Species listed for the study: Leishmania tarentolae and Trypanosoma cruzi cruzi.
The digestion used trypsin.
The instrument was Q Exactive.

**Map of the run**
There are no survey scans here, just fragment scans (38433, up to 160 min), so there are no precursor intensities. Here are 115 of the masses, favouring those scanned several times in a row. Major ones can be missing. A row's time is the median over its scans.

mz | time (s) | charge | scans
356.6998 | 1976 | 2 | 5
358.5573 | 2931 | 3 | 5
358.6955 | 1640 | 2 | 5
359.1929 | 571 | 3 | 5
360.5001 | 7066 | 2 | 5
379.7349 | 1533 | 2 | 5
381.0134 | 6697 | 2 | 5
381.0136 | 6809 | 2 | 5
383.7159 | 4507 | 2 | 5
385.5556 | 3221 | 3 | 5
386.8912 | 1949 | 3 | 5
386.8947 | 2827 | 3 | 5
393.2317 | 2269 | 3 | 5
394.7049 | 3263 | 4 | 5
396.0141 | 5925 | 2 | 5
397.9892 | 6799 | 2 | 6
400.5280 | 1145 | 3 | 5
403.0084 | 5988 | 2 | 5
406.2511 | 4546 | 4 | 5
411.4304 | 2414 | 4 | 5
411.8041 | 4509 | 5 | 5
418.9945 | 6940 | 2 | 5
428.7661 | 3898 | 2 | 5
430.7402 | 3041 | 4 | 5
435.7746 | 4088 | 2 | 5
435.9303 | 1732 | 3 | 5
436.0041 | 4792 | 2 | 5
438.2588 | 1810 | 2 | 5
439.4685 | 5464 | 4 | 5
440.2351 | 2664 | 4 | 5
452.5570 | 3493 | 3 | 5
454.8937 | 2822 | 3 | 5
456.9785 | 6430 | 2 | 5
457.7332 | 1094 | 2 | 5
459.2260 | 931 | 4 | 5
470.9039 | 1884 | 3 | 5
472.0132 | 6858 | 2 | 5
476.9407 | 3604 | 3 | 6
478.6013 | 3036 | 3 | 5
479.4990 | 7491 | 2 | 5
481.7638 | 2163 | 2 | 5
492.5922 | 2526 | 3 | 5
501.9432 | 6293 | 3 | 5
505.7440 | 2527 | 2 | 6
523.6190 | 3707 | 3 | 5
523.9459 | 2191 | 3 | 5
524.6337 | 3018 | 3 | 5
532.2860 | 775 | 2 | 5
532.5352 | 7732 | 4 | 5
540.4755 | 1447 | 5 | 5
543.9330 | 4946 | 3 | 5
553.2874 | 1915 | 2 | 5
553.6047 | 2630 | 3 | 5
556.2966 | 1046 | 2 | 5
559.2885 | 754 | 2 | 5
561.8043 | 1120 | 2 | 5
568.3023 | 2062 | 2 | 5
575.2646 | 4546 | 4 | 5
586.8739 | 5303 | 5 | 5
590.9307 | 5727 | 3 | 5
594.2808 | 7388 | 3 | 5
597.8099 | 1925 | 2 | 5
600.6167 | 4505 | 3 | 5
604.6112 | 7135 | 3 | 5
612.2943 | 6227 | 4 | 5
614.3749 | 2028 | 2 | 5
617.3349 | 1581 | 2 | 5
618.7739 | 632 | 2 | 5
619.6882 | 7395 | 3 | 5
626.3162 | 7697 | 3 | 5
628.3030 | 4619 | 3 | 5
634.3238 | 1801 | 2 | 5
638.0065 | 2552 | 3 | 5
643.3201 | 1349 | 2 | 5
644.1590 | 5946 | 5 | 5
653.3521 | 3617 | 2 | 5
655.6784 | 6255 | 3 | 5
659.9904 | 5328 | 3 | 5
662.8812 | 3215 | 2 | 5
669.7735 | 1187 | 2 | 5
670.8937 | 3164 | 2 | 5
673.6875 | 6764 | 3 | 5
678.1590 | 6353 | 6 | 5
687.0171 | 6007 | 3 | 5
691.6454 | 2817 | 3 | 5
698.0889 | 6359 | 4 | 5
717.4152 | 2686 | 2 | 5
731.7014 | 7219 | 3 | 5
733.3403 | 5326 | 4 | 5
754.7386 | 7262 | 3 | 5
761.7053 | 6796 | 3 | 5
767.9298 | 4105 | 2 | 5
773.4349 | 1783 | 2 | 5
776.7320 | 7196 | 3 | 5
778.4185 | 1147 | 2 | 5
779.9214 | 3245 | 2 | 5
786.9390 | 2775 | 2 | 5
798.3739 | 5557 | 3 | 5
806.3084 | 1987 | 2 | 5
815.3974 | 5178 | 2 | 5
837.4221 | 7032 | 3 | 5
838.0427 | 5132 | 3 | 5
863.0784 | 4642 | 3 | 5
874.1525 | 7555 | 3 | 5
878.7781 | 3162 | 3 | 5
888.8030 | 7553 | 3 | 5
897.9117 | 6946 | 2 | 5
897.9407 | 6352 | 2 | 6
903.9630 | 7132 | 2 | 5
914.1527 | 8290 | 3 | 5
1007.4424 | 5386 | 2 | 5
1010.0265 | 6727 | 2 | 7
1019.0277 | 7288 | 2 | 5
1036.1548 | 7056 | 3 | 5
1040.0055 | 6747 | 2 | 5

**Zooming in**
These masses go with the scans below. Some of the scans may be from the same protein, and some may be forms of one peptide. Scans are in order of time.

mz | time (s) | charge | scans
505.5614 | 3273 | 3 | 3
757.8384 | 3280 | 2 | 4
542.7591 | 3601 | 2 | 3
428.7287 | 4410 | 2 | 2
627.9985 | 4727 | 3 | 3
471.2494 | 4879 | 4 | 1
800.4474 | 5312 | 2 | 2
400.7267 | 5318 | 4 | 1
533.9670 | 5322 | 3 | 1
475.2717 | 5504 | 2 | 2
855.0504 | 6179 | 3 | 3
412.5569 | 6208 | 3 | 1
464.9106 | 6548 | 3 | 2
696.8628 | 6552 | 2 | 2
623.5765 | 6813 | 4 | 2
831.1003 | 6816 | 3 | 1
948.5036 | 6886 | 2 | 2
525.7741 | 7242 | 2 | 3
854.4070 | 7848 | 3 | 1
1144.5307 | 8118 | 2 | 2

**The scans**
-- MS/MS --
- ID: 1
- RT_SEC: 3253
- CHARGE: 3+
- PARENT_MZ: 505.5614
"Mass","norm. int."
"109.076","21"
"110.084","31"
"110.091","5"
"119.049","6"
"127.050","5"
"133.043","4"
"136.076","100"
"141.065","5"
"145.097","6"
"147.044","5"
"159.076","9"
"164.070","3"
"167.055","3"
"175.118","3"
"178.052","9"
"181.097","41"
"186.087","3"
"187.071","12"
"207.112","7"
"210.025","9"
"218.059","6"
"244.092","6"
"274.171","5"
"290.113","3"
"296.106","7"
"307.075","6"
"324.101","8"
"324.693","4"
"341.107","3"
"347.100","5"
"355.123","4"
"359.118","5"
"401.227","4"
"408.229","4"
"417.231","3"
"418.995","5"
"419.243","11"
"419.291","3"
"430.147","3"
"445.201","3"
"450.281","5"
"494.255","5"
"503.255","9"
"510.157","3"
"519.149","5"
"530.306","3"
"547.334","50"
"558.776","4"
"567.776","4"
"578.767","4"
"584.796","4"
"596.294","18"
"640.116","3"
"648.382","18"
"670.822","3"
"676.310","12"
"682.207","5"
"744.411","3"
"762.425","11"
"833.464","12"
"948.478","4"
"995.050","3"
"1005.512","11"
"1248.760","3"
Interpreted peaks: y3 +FRK = 450.28, y4 +P = 547.33, y4²⁺ = 274.17, y5 +T = 648.38, y5²⁺ = 324.69, y6 +N = 762.43, y7 +A = 833.46, y7²⁺ = 417.23, y8 +D = 948.48, y9 +G = 1005.51, y9²⁺ = 503.26, y10²⁺ +E = 567.78, y11²⁺ +G = 596.29, y12²⁺ +C[+57.0215] = 676.31, b2 +YC[+57.0215] = 324.10, b4 +GE = 510.16, b6 +GD = 682.21, y4-NH3 = 530.31, y6-H2O = 744.41, y7-H2O²⁺ = 408.23, y9-H2O²⁺ = 494.26, y10-H2O²⁺ = 558.78, a2 = 296.11, int(GE-CO) = 159.08, int(AN) = 186.09, int(GE) = 187.07, int(C[+57.0215]G) = 218.06, int(GEG) = 244.09, int(C[+57.0215]GE) = 347.10, int(GEGD) = 359.12, int(PFR) = 401.23, Imm-C(cam) = 133.04, Imm-Y = 136.08
Top hit: YC[+57.0215]GEGDANTPFRK
Match probability: 99%
Other contenders: none close
Protein: Uncharacterized protein (ECC02_003325, A0A7J6YAK2, Trypanosoma cruzi)

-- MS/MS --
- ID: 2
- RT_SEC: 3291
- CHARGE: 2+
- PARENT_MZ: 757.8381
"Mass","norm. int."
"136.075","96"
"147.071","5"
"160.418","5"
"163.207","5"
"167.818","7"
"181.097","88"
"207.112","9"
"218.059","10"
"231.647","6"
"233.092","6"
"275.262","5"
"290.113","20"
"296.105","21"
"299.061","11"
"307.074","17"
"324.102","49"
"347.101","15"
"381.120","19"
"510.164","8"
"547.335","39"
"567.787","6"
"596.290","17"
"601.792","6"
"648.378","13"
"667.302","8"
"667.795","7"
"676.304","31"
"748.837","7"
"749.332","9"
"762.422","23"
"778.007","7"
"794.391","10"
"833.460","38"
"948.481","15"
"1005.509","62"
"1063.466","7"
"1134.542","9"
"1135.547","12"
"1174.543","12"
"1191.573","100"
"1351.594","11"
Same neutral mass as scan 1, in a different charge state. Recurring here: scan 1's y5, y6, y7, y8, y9, y10²⁺, y11²⁺ and y12²⁺.
Interpreted peaks: y4 = 547.34, y5 +T = 648.38, y6 +N = 762.42, y7 +A = 833.46, y8 +D = 948.48, y9 +G = 1005.51, y10 +E = 1134.54, y10²⁺ = 567.79, y11 +G = 1191.57, y11²⁺ = 596.29, y12 +C[+57.0215] = 1351.59, y12²⁺ = 676.30, b2 +YC[+57.0215] = 324.10, b3 +G = 381.12, b4 +E = 510.16, y11-NH3 = 1174.54, y12-H2O²⁺ = 667.30, y12-NH3²⁺ = 667.80, a2 = 296.11, precursor-H2O²⁺ = 748.84, precursor-NH3²⁺ = 749.33, int(C[+57.0215]G) = 218.06, int(C[+57.0215]GE) = 347.10, Imm-Y = 136.08, y10+i = 1135.55
Top hit: YC[+57.0215]GEGDANTPFRK
Match probability: 99%
Other contenders: none close
Protein: Uncharacterized protein (ECC02_003325, A0A7J6YAK2, Trypanosoma cruzi)

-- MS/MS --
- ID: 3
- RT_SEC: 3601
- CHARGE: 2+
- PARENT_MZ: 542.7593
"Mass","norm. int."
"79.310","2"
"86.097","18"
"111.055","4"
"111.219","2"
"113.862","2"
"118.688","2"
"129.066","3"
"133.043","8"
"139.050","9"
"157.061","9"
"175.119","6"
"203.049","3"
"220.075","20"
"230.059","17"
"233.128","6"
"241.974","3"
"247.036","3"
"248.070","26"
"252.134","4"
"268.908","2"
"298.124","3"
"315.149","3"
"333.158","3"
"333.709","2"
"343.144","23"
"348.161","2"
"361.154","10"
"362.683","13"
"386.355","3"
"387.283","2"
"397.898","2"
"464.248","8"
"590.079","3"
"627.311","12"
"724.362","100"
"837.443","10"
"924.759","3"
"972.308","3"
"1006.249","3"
Interpreted peaks: y1 +R = 175.12, y4 +STT = 464.25, y5 +Y = 627.31, y6 +P = 724.36, y6²⁺ = 362.68, y7 +L = 837.44, b2 +C[+57.0215]S = 248.07, b3 +L = 361.15, b2-H2O = 230.06, b3-H2O = 343.14, a1 = 133.04, a2 = 220.08, a3 = 333.16, Imm-L/I = 86.10
Top hit: C[+57.0215]SLPYSTTR
Match probability: 99%
Other contenders: none close
Protein: Uncharacterized protein (ECC02_003325, A0A7J6YAK2, Trypanosoma cruzi)

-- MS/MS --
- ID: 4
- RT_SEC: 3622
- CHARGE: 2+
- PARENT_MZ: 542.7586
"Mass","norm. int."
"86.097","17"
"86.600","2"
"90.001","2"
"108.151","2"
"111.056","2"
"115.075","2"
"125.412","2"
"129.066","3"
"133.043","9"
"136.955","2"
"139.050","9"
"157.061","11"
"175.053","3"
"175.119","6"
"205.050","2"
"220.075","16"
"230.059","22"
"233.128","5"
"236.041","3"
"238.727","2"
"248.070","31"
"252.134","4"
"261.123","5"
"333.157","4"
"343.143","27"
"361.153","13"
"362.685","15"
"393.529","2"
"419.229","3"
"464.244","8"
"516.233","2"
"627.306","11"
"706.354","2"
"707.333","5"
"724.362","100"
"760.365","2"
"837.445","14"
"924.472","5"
The same precursor as scan 3 and at about the same time. Recurring here: scan 3's b2, b3, y1, y4, y5, y6, y6²⁺ and y7.
Interpreted peaks: y1 +R = 175.12, y4 +STT = 464.24, y5 +Y = 627.31, y6 +P = 724.36, y6²⁺ = 362.69, y7 +L = 837.45, y7²⁺ = 419.23, y8 +S = 924.47, b2 +C[+57.0215]S = 248.07, b3 +L = 361.15, y6-H2O = 706.35, y6-NH3 = 707.33, b2-H2O = 230.06, b3-H2O = 343.14, a1 = 133.04, a2 = 220.08, a3 = 333.16, int(PY-CO) = 233.13, int(PY) = 261.12, Imm-L/I = 86.10
Top hit: C[+57.0215]SLPYSTTR
Match probability: 99%
Other contenders: none close
Protein: Uncharacterized protein (ECC02_003325, A0A7J6YAK2, Trypanosoma cruzi)

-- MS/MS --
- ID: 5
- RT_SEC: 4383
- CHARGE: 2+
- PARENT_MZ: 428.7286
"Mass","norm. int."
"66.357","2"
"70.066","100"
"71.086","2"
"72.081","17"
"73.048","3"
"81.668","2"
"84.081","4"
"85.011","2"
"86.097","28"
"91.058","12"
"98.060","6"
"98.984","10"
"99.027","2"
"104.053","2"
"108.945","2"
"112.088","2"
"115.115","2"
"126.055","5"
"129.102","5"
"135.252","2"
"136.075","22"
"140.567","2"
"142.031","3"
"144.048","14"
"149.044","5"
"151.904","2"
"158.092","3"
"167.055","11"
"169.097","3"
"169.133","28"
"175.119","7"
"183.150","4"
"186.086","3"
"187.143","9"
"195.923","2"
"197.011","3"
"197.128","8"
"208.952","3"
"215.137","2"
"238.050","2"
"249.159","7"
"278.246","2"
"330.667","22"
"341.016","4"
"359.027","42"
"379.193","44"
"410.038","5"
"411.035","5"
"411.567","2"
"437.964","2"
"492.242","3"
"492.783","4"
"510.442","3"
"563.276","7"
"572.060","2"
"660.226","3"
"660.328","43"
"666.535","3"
Interpreted peaks: y1 +R = 175.12, y3 +MW = 492.24, y4 +A = 563.28, y5 +P = 660.33, y5²⁺ = 330.67, y6²⁺ +P = 379.19, b2 +VP = 197.13, y1-NH3 = 158.09, a2 = 169.13, int(PA) = 169.10, Imm-P = 70.07, Imm-V = 72.08, Imm-M = 104.05, Imm-R-NH3 = 112.09
Top hit: VPPAMWR
Match probability: 75%
Other contenders: none of these (25%)
Protein: Uncharacterized protein (ECC02_003325, A0A7J6YAK2, Trypanosoma cruzi), if the peptide is right

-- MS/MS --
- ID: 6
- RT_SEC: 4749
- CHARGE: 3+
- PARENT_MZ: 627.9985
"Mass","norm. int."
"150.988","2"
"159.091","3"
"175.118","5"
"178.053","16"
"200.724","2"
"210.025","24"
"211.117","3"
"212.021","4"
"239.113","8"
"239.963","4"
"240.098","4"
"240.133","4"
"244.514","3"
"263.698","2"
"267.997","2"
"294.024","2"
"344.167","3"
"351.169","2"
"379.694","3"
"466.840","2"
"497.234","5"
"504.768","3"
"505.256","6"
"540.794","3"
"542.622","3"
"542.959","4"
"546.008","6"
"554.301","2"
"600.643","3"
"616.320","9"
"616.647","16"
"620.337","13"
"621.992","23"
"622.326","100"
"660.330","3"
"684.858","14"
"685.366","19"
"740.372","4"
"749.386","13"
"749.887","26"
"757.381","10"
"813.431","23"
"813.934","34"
Interpreted peaks: y1 +R = 175.12, y5 = 660.33, y6 +P = 757.38, y11²⁺ = 620.34, y12²⁺ +E = 684.86, y13²⁺ +E = 749.39, y14²⁺ +K = 813.43, y14³⁺ = 542.62, y2-NH3 = 344.17, y13-H2O²⁺ = 740.37, b2-H2O = 239.11, b2-NH3 = 240.10, b4-NH3 = 497.23, b9-H2O²⁺ = 504.77, b9-NH3²⁺ = 505.26, b10-H2O²⁺ = 554.30, precursor-H2O³⁺ = 621.99, precursor-NH3³⁺ = 622.33, Imm-W = 159.09, y14³⁺+i = 542.96, y12²⁺+i = 685.37, y14²⁺+i = 813.93
Top hit: QQKEEGAVRVPPAMWR
Match probability: 90%
Other contenders: none close
Protein: Uncharacterized protein (ECC02_003325, A0A7J6YAK2, Trypanosoma cruzi)

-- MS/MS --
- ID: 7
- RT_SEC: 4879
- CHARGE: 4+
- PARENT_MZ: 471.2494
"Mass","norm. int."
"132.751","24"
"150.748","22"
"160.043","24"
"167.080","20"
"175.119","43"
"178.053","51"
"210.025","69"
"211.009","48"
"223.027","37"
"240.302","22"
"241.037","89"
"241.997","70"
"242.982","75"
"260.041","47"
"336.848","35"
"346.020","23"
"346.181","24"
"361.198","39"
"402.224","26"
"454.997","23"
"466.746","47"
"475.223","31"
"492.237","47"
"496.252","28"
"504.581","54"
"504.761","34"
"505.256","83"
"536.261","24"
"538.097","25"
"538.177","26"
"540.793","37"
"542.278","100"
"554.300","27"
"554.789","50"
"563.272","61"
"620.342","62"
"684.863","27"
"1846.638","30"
Same neutral mass as scan 6, in a different charge state, but 2 min later. The peaks in common include scan 6's y1, y11²⁺ and y12²⁺.
Interpreted peaks: y1 +R = 175.12, y2 +W = 361.20, y3 +M = 492.24, y4 +A = 563.27, y11²⁺ = 620.34, y12²⁺ +E = 684.86, b4-H2O = 496.25, b9-H2O²⁺ = 504.76, b9-NH3²⁺ = 505.26, b10-H2O²⁺ = 554.30, b10-NH3²⁺ = 554.79, precursor-H2O⁴⁺ = 466.75
Top hit: QQKEEGAVRVPPAMWR
Match probability: 90%
Other contenders: none close
Protein: Uncharacterized protein (ECC02_003325, A0A7J6YAK2, Trypanosoma cruzi)

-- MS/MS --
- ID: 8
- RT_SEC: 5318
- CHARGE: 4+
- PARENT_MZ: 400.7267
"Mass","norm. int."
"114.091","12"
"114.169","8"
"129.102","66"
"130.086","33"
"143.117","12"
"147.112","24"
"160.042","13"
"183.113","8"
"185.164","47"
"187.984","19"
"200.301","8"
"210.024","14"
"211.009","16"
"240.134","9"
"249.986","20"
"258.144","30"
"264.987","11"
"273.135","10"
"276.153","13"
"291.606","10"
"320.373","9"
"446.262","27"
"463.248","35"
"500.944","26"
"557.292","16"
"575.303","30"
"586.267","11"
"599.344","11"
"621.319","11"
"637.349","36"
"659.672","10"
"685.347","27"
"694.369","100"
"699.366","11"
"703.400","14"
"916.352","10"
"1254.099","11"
Interpreted peaks: y1 +K = 147.11, y2 +E = 276.15, y4 +GI = 446.26, y5 +E = 575.30, y6 +K = 703.40, y10²⁺ = 637.35, y11²⁺ +N = 694.37, y11³⁺ = 463.25, y12³⁺ +I = 500.94, y1-H2O = 129.10, y1-NH3 = 130.09, y2-H2O = 258.14, y5-H2O = 557.29, a2 = 185.16
Top hit: VINWREVKEGIEK
Match probability: 99%
Other contenders: none close
Protein: Uncharacterized protein (ECC02_003325, A0A7J6YAK2, Trypanosoma cruzi)

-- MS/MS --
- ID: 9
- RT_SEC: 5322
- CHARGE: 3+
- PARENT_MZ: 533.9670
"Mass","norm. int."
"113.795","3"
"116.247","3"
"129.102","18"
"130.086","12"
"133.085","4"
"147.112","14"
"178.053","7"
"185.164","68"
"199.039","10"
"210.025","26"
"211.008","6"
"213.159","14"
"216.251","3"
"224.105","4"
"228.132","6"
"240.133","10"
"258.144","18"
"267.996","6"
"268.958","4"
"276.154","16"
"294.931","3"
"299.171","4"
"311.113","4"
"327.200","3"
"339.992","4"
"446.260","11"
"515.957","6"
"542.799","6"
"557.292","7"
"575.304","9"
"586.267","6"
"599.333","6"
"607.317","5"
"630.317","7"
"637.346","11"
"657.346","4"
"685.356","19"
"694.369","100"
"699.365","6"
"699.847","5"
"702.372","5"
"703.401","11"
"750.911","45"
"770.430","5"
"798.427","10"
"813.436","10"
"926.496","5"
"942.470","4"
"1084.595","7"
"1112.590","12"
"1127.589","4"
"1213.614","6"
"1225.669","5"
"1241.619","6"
The same neutral mass as scan 8, in a different charge state and at about the same time. The peaks in common include that scan's y1, y2, y4, y5, y6, y10²⁺ and y11²⁺.
Interpreted peaks: y1 +K = 147.11, y2 +E = 276.15, y4 +GI = 446.26, y5 +E = 575.30, y6 +K = 703.40, y10²⁺ = 637.35, y11²⁺ +N = 694.37, y12²⁺ +I = 750.91, b2 +VI = 213.16, b3 +N = 327.20, b6 +WRE = 798.43, y1-H2O = 129.10, y1-NH3 = 130.09, y2-H2O = 258.14, y5-H2O = 557.29, y11-H2O²⁺ = 685.36, a2 = 185.16, a6 = 770.43, int(IN) = 228.13
Top hit: VINWREVKEGIEK
Match probability: 99%
Other contenders: none close
Protein: Uncharacterized protein (ECC02_003325, A0A7J6YAK2, Trypanosoma cruzi)

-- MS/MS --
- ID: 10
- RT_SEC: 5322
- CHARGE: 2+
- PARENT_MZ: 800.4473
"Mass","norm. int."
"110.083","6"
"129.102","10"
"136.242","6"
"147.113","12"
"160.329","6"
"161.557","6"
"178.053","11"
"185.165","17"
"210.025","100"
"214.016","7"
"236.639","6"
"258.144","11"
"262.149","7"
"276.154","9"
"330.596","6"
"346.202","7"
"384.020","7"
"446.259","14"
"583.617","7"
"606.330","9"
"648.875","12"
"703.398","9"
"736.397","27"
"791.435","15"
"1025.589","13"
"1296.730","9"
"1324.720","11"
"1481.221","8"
The same neutral mass as scan 9, in a different charge state and at about the same time. The peaks in common include that scan's y1, y2, y4 and y6.
Interpreted peaks: y1 +K = 147.11, y2 +E = 276.15, y4 +GI = 446.26, y6 +KE = 703.40, b8 = 1025.59, b10²⁺ +EG = 606.33, y1-H2O = 129.10, y2-H2O = 258.14, a2 = 185.17, precursor-H2O²⁺ = 791.44
Top hit: VINWREVKEGIEK
Match probability: 99%
Other contenders: none close
Protein: Uncharacterized protein (ECC02_003325, A0A7J6YAK2, Trypanosoma cruzi)

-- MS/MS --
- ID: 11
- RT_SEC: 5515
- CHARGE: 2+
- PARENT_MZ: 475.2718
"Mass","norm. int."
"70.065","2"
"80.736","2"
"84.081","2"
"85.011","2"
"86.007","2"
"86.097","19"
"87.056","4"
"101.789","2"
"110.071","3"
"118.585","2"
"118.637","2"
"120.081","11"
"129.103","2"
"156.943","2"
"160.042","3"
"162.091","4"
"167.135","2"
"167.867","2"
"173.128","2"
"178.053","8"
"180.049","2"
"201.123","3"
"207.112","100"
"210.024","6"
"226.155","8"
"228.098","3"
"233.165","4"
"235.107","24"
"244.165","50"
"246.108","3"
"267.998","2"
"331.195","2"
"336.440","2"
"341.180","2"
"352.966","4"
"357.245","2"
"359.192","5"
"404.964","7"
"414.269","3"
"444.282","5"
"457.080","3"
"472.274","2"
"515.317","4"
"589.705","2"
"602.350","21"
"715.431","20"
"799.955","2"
Interpreted peaks: y2 +PK = 244.17, y3 +L = 357.25, y4 +G = 414.27, y5 +T = 515.32, y6 +S = 602.35, y7 +L = 715.43, b2 +SF = 235.11, y1-H2O = 129.10, y2-H2O = 226.16, a2 = 207.11, int(LS-CO) = 173.13, int(LS) = 201.12, int(STG-H2O) = 228.10, int(STG) = 246.11, int(LSTG) = 359.19, Imm-P = 70.07, Imm-K-NH3 = 84.08, Imm-L/I = 86.10, Imm-F = 120.08
Top hit: SFLSTGLPK
Match probability: 99%
Other contenders: none close
Protein: Uncharacterized protein (ECC02_003325, A0A7J6YAK2, Trypanosoma cruzi)

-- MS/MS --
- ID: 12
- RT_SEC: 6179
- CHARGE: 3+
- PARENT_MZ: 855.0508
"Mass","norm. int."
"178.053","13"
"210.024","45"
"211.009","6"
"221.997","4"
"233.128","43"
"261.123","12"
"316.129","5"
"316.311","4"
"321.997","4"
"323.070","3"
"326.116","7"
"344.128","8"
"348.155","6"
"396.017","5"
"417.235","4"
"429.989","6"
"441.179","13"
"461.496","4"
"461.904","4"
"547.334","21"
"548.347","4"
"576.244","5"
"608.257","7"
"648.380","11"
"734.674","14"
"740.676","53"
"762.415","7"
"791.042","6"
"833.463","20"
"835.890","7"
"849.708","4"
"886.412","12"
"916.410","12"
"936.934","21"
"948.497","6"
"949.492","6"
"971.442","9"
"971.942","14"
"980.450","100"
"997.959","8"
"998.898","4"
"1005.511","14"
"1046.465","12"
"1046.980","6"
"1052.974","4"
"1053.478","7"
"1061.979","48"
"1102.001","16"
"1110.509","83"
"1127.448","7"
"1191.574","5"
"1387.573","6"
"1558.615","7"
Against scan 1, this peptide measures about 1048.47 Da heavier. The peaks in common include that scan's y4, y5, y7, y7²⁺, y8 and y9. Shifted by that mass: that scan's b4 to 1558.62 (b13 here).
Interpreted peaks: y4 = 547.33, y5 +T = 648.38, y7 +AN = 833.46, y7²⁺ = 417.24, y8 +D = 948.50, y9 +G = 1005.51, y11 +GE = 1191.57, y14²⁺ +RYC[+57.0215] = 835.89, y15²⁺ +T = 886.41, y16²⁺ +T = 936.93, y17²⁺ +S = 980.45, y18²⁺ +Y = 1061.98, y19²⁺ +P = 1110.51, y19³⁺ = 740.68, b3 +C[+39.9949]SL = 344.13, b4 +P = 441.18, b13 = 1558.62, y17-H2O²⁺ = 971.44, y17-NH3²⁺ = 971.94, y18-H2O²⁺ = 1052.97, y18-NH3²⁺ = 1053.48, y19-NH3²⁺ = 1102.00, b3-H2O = 326.12, a3 = 316.13, int(PY-CO) = 233.13, int(PY) = 261.12, int(PYS) = 348.16, y8+i = 949.49
Top hit: C[+39.9949]SLPYSTTRYC[+57.0215]GEGDANTPFRK
Match probability: 70%
Other contenders: none of these (30%)
Protein: Uncharacterized protein (ECC02_003325, A0A7J6YAK2, Trypanosoma cruzi), if the peptide is right

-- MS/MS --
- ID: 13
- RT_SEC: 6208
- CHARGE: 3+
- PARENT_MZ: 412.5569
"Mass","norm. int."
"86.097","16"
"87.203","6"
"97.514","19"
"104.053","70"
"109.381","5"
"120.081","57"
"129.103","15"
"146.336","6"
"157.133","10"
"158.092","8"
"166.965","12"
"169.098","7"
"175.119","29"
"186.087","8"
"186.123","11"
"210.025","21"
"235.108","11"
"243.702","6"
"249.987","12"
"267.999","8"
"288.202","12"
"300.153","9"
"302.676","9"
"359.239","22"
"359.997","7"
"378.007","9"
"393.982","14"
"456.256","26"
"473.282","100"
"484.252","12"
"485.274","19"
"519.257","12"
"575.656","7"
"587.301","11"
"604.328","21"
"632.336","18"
Interpreted peaks: y1 +R = 175.12, y2 +L = 288.20, y3 +A = 359.24, y4 +N = 473.28, y5 +M = 604.33, b2 +GK = 186.12, b5 +AID = 485.27, b6 +F = 632.34, y1-NH3 = 158.09, y4-NH3 = 456.26, y5-NH3 = 587.30, b2-NH3 = 169.10, b3-H2O²⁺ = 120.08, int(NA) = 186.09, int(AID) = 300.15, Imm-L/I = 86.10, Imm-M = 104.05
Top hit: GKAIDFMNALR
Match probability: 99%
Other contenders: none close
Protein: Uncharacterized protein (ECC02_003325, A0A7J6YAK2, Trypanosoma cruzi)

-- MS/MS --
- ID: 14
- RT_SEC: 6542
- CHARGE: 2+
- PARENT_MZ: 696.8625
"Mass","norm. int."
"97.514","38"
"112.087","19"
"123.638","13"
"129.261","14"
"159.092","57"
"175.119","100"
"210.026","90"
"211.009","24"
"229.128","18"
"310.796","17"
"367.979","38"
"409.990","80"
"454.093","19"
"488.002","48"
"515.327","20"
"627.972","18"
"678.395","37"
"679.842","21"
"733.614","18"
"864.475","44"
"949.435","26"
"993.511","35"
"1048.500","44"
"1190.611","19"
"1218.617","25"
Interpreted peaks: y1 +R = 175.12, y5 = 515.33, y6 +Y = 678.40, y7 +W = 864.48, y8 +E = 993.51, b7 = 949.44, b8 +V = 1048.50, b10 +VA = 1218.62, y2-NH3 = 229.13, a10 = 1190.61, Imm-R-NH3 = 112.09, Imm-W = 159.09
Top hit: WGREWYAVVAR
Match probability: 99%
Other contenders: none close
Protein: Uncharacterized protein (ECC02_003325, A0A7J6YAK2, Trypanosoma cruzi)

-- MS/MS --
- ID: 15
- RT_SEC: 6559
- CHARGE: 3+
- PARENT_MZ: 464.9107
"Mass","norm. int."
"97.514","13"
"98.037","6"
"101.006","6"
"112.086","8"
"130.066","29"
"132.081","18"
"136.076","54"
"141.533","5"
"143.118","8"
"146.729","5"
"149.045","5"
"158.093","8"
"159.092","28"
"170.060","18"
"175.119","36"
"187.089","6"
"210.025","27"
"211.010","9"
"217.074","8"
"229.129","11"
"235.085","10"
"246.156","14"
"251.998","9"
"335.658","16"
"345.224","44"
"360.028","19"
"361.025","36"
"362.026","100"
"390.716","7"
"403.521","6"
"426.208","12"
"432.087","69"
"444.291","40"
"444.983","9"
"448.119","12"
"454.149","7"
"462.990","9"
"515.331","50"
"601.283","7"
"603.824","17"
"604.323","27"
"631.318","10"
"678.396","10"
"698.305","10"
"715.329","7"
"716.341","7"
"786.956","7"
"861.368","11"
Same neutral mass as scan 14, in a different charge state and at about the same time. Recurring here: that scan's y1, y5 and y6.
Interpreted peaks: y1 +R = 175.12, y2 +A = 246.16, y3 +V = 345.22, y4 +V = 444.29, y5 +A = 515.33, y6 +Y = 678.40, y10²⁺ = 603.82, b5 = 715.33, y1-NH3 = 158.09, y2-NH3 = 229.13, b5-NH3 = 698.31, b6-NH3 = 861.37, b10-NH3²⁺ = 601.28, Imm-R-NH3 = 112.09, Imm-Y = 136.08, Imm-W = 159.09
Top hit: WGREWYAVVAR
Match probability: 99%
Other contenders: none close
Protein: Uncharacterized protein (ECC02_003325, A0A7J6YAK2, Trypanosoma cruzi)

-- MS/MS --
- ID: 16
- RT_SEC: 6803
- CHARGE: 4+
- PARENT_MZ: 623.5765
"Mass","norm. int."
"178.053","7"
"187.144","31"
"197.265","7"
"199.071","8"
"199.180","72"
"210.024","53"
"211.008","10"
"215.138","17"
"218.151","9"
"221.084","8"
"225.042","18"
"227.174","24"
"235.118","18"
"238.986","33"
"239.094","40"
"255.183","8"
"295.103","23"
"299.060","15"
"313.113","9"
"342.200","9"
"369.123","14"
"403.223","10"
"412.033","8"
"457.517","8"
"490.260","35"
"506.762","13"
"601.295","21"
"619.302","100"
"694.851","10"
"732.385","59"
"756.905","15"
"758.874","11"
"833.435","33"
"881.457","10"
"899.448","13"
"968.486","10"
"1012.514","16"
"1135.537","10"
Interpreted peaks: y2 +AK = 218.15, y4 +NA = 403.22, y5 +S = 490.26, y6 +E = 619.30, y7 +L = 732.39, y8 +T = 833.44, b2 +LL = 227.17, b3 +D = 342.20, b9 = 1012.51, b9²⁺ = 506.76, y6-H2O = 601.30, a2 = 199.18, int(LT-CO) = 187.14, int(LT) = 215.14, int(PH) = 235.12
Top hit: LLDTTPHPHLLTN[+0.9840]GFTLESNAAK
Match probability: 90%
Other contenders: none close
Protein: Uncharacterized protein (ECC02_003325, A0A7J6YAK2, Trypanosoma cruzi)

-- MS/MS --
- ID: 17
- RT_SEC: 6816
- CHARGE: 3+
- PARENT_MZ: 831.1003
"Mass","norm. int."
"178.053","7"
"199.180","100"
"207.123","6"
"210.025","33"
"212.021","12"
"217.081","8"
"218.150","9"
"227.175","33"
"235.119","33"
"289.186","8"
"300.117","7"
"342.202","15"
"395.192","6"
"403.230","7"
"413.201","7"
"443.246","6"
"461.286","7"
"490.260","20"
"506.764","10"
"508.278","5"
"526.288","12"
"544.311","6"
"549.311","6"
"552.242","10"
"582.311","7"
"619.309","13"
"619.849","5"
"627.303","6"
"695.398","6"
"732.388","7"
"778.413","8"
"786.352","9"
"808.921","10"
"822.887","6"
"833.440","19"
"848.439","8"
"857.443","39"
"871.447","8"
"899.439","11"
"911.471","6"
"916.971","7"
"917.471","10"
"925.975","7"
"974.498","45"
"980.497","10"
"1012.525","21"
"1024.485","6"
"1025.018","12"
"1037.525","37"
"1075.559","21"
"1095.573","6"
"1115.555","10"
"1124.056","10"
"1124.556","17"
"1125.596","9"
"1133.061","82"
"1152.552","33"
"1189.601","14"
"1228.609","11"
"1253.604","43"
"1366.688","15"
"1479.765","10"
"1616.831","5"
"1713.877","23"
Same neutral mass as scan 16, in a different charge state and at about the same time. Recurring here: scan 16's b9, b9²⁺, y2, y4, y5, y6, y7 and y8.
Interpreted peaks: y2 +AK = 218.15, y3 +A = 289.19, y4 +N = 403.23, y5 +S = 490.26, y6 +E = 619.31, y7 +L = 732.39, y8 +T = 833.44, y9 +F = 980.50, y10 +G = 1037.53, y11 +N[+0.9840] = 1152.55, y12 +T = 1253.60, y12²⁺ = 627.30, y13 +L = 1366.69, y14 +L = 1479.77, y15 +H = 1616.83, y15²⁺ = 808.92, y16 +P = 1713.88, y16²⁺ = 857.44, y17²⁺ +H = 925.98, y18²⁺ +P = 974.50, y19²⁺ +T = 1025.02, y20²⁺ +T = 1075.56, y21²⁺ +D = 1133.06, y22²⁺ +L = 1189.60, b2 +LL = 227.18, b3 +D = 342.20, b4 +T = 443.25, b7 +TPH = 778.41, b9 +PH = 1012.53, b9²⁺ = 506.76, b10 +L = 1125.60, b11²⁺ +L = 619.85, y16-H2O²⁺ = 848.44, y17-H2O²⁺ = 916.97, y17-NH3²⁺ = 917.47, y21-H2O²⁺ = 1124.06, y21-NH3²⁺ = 1124.56, b5-H2O = 526.29, b16-H2O²⁺ = 871.45, a2 = 199.18, int(PH-CO) = 207.12, int(DT) = 217.08, int(PH) = 235.12, int(PHLL) = 461.29, int(PHPHL) = 582.31, int(PHPHLL) = 695.40
Top hit: LLDTTPHPHLLTN[+0.9840]GFTLESNAAK
Match probability: 99%
Other contenders: none close
Protein: Uncharacterized protein (ECC02_003325, A0A7J6YAK2, Trypanosoma cruzi)

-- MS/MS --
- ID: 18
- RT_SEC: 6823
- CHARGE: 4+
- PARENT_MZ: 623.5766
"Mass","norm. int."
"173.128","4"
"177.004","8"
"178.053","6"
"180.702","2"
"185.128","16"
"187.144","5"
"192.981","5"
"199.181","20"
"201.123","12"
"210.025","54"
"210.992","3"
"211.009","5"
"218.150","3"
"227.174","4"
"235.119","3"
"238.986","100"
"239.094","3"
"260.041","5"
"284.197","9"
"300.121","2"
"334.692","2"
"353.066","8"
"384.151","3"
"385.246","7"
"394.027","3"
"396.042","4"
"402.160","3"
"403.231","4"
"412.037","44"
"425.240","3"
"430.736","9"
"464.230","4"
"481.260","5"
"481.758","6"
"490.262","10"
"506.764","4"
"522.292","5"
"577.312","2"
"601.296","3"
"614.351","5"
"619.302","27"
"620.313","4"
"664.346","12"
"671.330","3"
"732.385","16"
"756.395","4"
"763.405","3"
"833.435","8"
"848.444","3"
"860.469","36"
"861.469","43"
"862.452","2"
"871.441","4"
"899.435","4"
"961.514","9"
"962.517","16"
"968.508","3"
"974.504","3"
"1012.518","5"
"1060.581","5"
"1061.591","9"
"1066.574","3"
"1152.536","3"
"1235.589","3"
Same precursor as scan 16 and at about the same time. Shared peaks include scan 16's b9, b9²⁺, y2, y4, y5, y6, y7 and y8.
Interpreted peaks: y2 +AK = 218.15, y4 +NA = 403.23, y5 +S = 490.26, y6 +E = 619.30, y7 +L = 732.39, y8 +T = 833.44, y11 +N[+0.9840]GF = 1152.54, y18²⁺ = 974.50, b2 +LL = 227.17, b9 = 1012.52, b9²⁺ = 506.76, b14²⁺ = 756.40, y2-NH3 = 201.12, y6-H2O = 601.30, y12-H2O = 1235.59, y16-H2O²⁺ = 848.44, b4-H2O = 425.24, b16-H2O²⁺ = 871.44, a2 = 199.18, int(ESNA) = 402.16
Top hit: LLDTTPHPHLLTN[+0.9840]GFTLESNAAK
Match probability: 95%
Other contenders: none close
Protein: Uncharacterized protein (ECC02_003325, A0A7J6YAK2, Trypanosoma cruzi)

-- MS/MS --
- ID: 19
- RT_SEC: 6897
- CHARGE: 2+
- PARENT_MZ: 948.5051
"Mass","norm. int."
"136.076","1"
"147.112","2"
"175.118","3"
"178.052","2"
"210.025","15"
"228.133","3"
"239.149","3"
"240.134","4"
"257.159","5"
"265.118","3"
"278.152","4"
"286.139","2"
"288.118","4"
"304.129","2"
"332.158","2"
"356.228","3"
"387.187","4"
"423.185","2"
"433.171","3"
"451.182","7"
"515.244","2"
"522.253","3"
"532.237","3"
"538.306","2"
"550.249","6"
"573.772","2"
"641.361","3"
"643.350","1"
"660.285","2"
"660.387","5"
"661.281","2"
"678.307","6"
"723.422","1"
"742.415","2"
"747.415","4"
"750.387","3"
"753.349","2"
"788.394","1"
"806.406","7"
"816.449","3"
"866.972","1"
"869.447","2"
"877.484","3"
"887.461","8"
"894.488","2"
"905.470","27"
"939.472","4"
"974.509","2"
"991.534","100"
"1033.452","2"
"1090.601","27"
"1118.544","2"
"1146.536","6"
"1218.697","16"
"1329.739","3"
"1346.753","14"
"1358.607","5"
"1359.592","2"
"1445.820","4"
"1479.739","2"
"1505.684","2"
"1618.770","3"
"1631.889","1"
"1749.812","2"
Interpreted peaks: y1 +R = 175.12, y5 = 660.39, y6 +S = 747.42, y7 +F = 894.49, y8 +P = 991.53, y9 +V = 1090.60, y10 +K = 1218.70, y11 +Q = 1346.75, y12 +V = 1445.82, y12²⁺ = 723.42, y14 +GE = 1631.89, y14²⁺ = 816.45, y15²⁺ +T = 866.97, b2 +YT = 265.12, b4 +GE = 451.18, b5 +V = 550.25, b6 +Q = 678.31, b7 +K = 806.41, b8 +V = 905.47, y5-NH3 = 643.35, y8-NH3 = 974.51, y11-NH3 = 1329.74, b3-H2O = 304.13, b4-H2O = 433.17, b5-H2O = 532.24, b6-NH3 = 661.28, b7-H2O = 788.39, b8-H2O = 887.46, a4 = 423.19, a5 = 522.25, int(VQ) = 228.13, int(QK) = 257.16, int(GEV) = 286.14, int(TGE) = 288.12, int(PFS) = 332.16, int(VQK) = 356.23, int(TGEV) = 387.19, Imm-Y = 136.08
Top hit: YTGEVQKVPFSPLQFR
Match probability: 99%
Other contenders: none close
Protein: Uncharacterized protein (ECC02_003325, A0A7J6YAK2, Trypanosoma cruzi)
Probable co-eluting peptide: EMRPGYGQNLPDFIMK/2 at m/z 948.46, with y1 = 147.11, y2 = 278.15, y4 = 538.31, y6 = 750.39, b9 = 1033.45, b10 = 1146.54, b12 = 1358.61, b13 = 1505.68, b14 = 1618.77, b15 = 1749.81

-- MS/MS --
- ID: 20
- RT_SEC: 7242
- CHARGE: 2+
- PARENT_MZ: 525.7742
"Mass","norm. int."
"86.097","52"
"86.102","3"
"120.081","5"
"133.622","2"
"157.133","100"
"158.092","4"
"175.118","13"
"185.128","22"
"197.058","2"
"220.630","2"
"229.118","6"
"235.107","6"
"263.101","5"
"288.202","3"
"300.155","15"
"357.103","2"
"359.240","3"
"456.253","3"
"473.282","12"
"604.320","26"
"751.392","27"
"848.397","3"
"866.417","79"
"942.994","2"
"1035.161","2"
Relative to scan 13, the neutral mass is about 185.12 Da lighter. Recurring here: that scan's y1, y2, y3, y4 and y5. Moved by the same mass: that scan's b5 to 300.16 (b3 here).
Interpreted peaks: y1 +R = 175.12, y2 +L = 288.20, y3 +A = 359.24, y4 +N = 473.28, y5 +M = 604.32, y6 +F = 751.39, y7 +D = 866.42, b2 +AI = 185.13, b3 +D = 300.16, y1-NH3 = 158.09, y4-NH3 = 456.25, a2 = 157.13, int(ID) = 229.12, int(DF-CO) = 235.11, int(DF) = 263.10, Imm-L/I = 86.10, Imm-F = 120.08
Top hit: AIDFMNALR
Match probability: 99%
Other contenders: none close
Protein: Uncharacterized protein (ECC02_003325, A0A7J6YAK2, Trypanosoma cruzi)

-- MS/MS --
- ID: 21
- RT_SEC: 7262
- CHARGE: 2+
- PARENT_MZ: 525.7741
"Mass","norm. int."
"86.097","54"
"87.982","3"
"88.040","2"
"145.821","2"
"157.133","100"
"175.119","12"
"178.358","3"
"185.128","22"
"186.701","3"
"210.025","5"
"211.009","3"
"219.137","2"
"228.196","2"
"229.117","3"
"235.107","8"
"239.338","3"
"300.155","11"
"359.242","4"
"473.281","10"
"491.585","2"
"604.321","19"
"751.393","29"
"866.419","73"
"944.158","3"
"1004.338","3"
The same precursor as scan 20 and at about the same time. The peaks in common include scan 20's b2, b3, y1, y3, y4, y5, y6 and y7.
Interpreted peaks: y1 +R = 175.12, y3 +AL = 359.24, y4 +N = 473.28, y5 +M = 604.32, y6 +F = 751.39, y7 +D = 866.42, b2 +AI = 185.13, b3 +D = 300.16, a2 = 157.13, int(ID) = 229.12, Imm-L/I = 86.10, Imm-D = 88.04
Top hit: AIDFMNALR
Match probability: 99%
Other contenders: none close
Protein: Uncharacterized protein (ECC02_003325, A0A7J6YAK2, Trypanosoma cruzi)

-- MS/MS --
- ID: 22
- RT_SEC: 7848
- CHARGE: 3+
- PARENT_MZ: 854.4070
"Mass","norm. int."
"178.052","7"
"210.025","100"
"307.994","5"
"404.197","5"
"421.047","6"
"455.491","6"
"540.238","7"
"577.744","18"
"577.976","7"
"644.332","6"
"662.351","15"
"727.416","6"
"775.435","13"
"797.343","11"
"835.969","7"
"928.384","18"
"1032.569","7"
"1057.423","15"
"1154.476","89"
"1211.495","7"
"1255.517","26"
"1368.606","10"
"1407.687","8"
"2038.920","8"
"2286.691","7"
Interpreted peaks: y4 = 540.24, y6 +QE = 797.34, y7 +M = 928.38, y8 +E = 1057.42, y9 +P = 1154.48, y9²⁺ = 577.74, y10 +T = 1255.52, y11 +I = 1368.61, b6 = 662.35, b7 +L = 775.44, b10 +GSI = 1032.57, b6-H2O = 644.33
Top hit: GSKEFLLGSIC[+57.0215]ITPEMQESYDR via the M+1 peak
Match probability: 90%
Other contenders: none close
Protein: Uncharacterized protein (ECC02_003325, A0A7J6YAK2, Trypanosoma cruzi)

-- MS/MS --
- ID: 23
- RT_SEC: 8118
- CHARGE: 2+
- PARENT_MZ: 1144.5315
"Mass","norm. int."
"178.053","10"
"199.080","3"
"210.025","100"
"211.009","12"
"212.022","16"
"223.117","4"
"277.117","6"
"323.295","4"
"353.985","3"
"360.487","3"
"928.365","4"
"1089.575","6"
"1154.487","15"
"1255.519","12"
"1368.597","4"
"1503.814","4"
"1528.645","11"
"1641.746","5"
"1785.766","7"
Interpreted peaks: y7 = 928.37, y9 +PE = 1154.49, y10 +T = 1255.52, y11 +I = 1368.60, y12 +C[+57.0215] = 1528.65, y13 +I = 1641.75, y15 +GS = 1785.77, b2 +EF = 277.12
Top hit: EFLLGSIC[+57.0215]ITPEMQESYDR
Match probability: 90%
Other contenders: none close
Protein: Uncharacterized protein (ECC02_003325, A0A7J6YAK2, Trypanosoma cruzi)

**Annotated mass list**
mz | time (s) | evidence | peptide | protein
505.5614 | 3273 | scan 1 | YC[+57.0215]GEGDANTPFRK | Uncharacterized protein (A0A7J6YAK2)
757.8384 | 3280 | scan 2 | YC[+57.0215]GEGDANTPFRK | Uncharacterized protein (A0A7J6YAK2)
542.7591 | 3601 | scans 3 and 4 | C[+57.0215]SLPYSTTR | Uncharacterized protein (A0A7J6YAK2)
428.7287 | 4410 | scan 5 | VPPAMWR (uncertain) | Uncharacterized protein (A0A7J6YAK2), if the peptide is right
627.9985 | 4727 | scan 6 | QQKEEGAVRVPPAMWR | Uncharacterized protein (A0A7J6YAK2)
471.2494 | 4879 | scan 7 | QQKEEGAVRVPPAMWR | Uncharacterized protein (A0A7J6YAK2)
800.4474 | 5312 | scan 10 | VINWREVKEGIEK | Uncharacterized protein (A0A7J6YAK2)
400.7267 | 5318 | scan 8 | VINWREVKEGIEK | Uncharacterized protein (A0A7J6YAK2)
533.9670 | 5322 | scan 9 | VINWREVKEGIEK | Uncharacterized protein (A0A7J6YAK2)
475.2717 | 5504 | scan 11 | SFLSTGLPK | Uncharacterized protein (A0A7J6YAK2)
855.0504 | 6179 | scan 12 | C[+39.9949]SLPYSTTRYC[+57.0215]GEGDANTPFRK (uncertain) | Uncharacterized protein (A0A7J6YAK2), if the peptide is right
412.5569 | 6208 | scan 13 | GKAIDFMNALR | Uncharacterized protein (A0A7J6YAK2)
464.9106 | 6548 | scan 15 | WGREWYAVVAR | Uncharacterized protein (A0A7J6YAK2)
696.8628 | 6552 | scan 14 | WGREWYAVVAR | Uncharacterized protein (A0A7J6YAK2)
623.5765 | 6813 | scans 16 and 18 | LLDTTPHPHLLTN[+0.9840]GFTLESNAAK | Uncharacterized protein (A0A7J6YAK2)
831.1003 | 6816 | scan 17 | LLDTTPHPHLLTN[+0.9840]GFTLESNAAK | Uncharacterized protein (A0A7J6YAK2)
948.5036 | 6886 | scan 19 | YTGEVQKVPFSPLQFR | Uncharacterized protein (A0A7J6YAK2)
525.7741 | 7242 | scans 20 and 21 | AIDFMNALR | Uncharacterized protein (A0A7J6YAK2)
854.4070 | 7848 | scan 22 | GSKEFLLGSIC[+57.0215]ITPEMQESYDR via the M+1 peak | Uncharacterized protein (A0A7J6YAK2)
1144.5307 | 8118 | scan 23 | EFLLGSIC[+57.0215]ITPEMQESYDR | Uncharacterized protein (A0A7J6YAK2)

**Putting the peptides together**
- Scans 1, 2, 3, 4, 6, 7, 8, 9, 10, 11, 13, 14, 15, 16, 17, 18, 19, 20, 21, 22 and 23: 12 peptides of Uncharacterized protein (ECC02_003325, A0A7J6YAK2, Trypanosoma cruzi). These scans cover residues 343-364, 375-385, 424-495, 506-521 and 539-560 of its 1827 residues. Scans 5 and 12 may belong here too.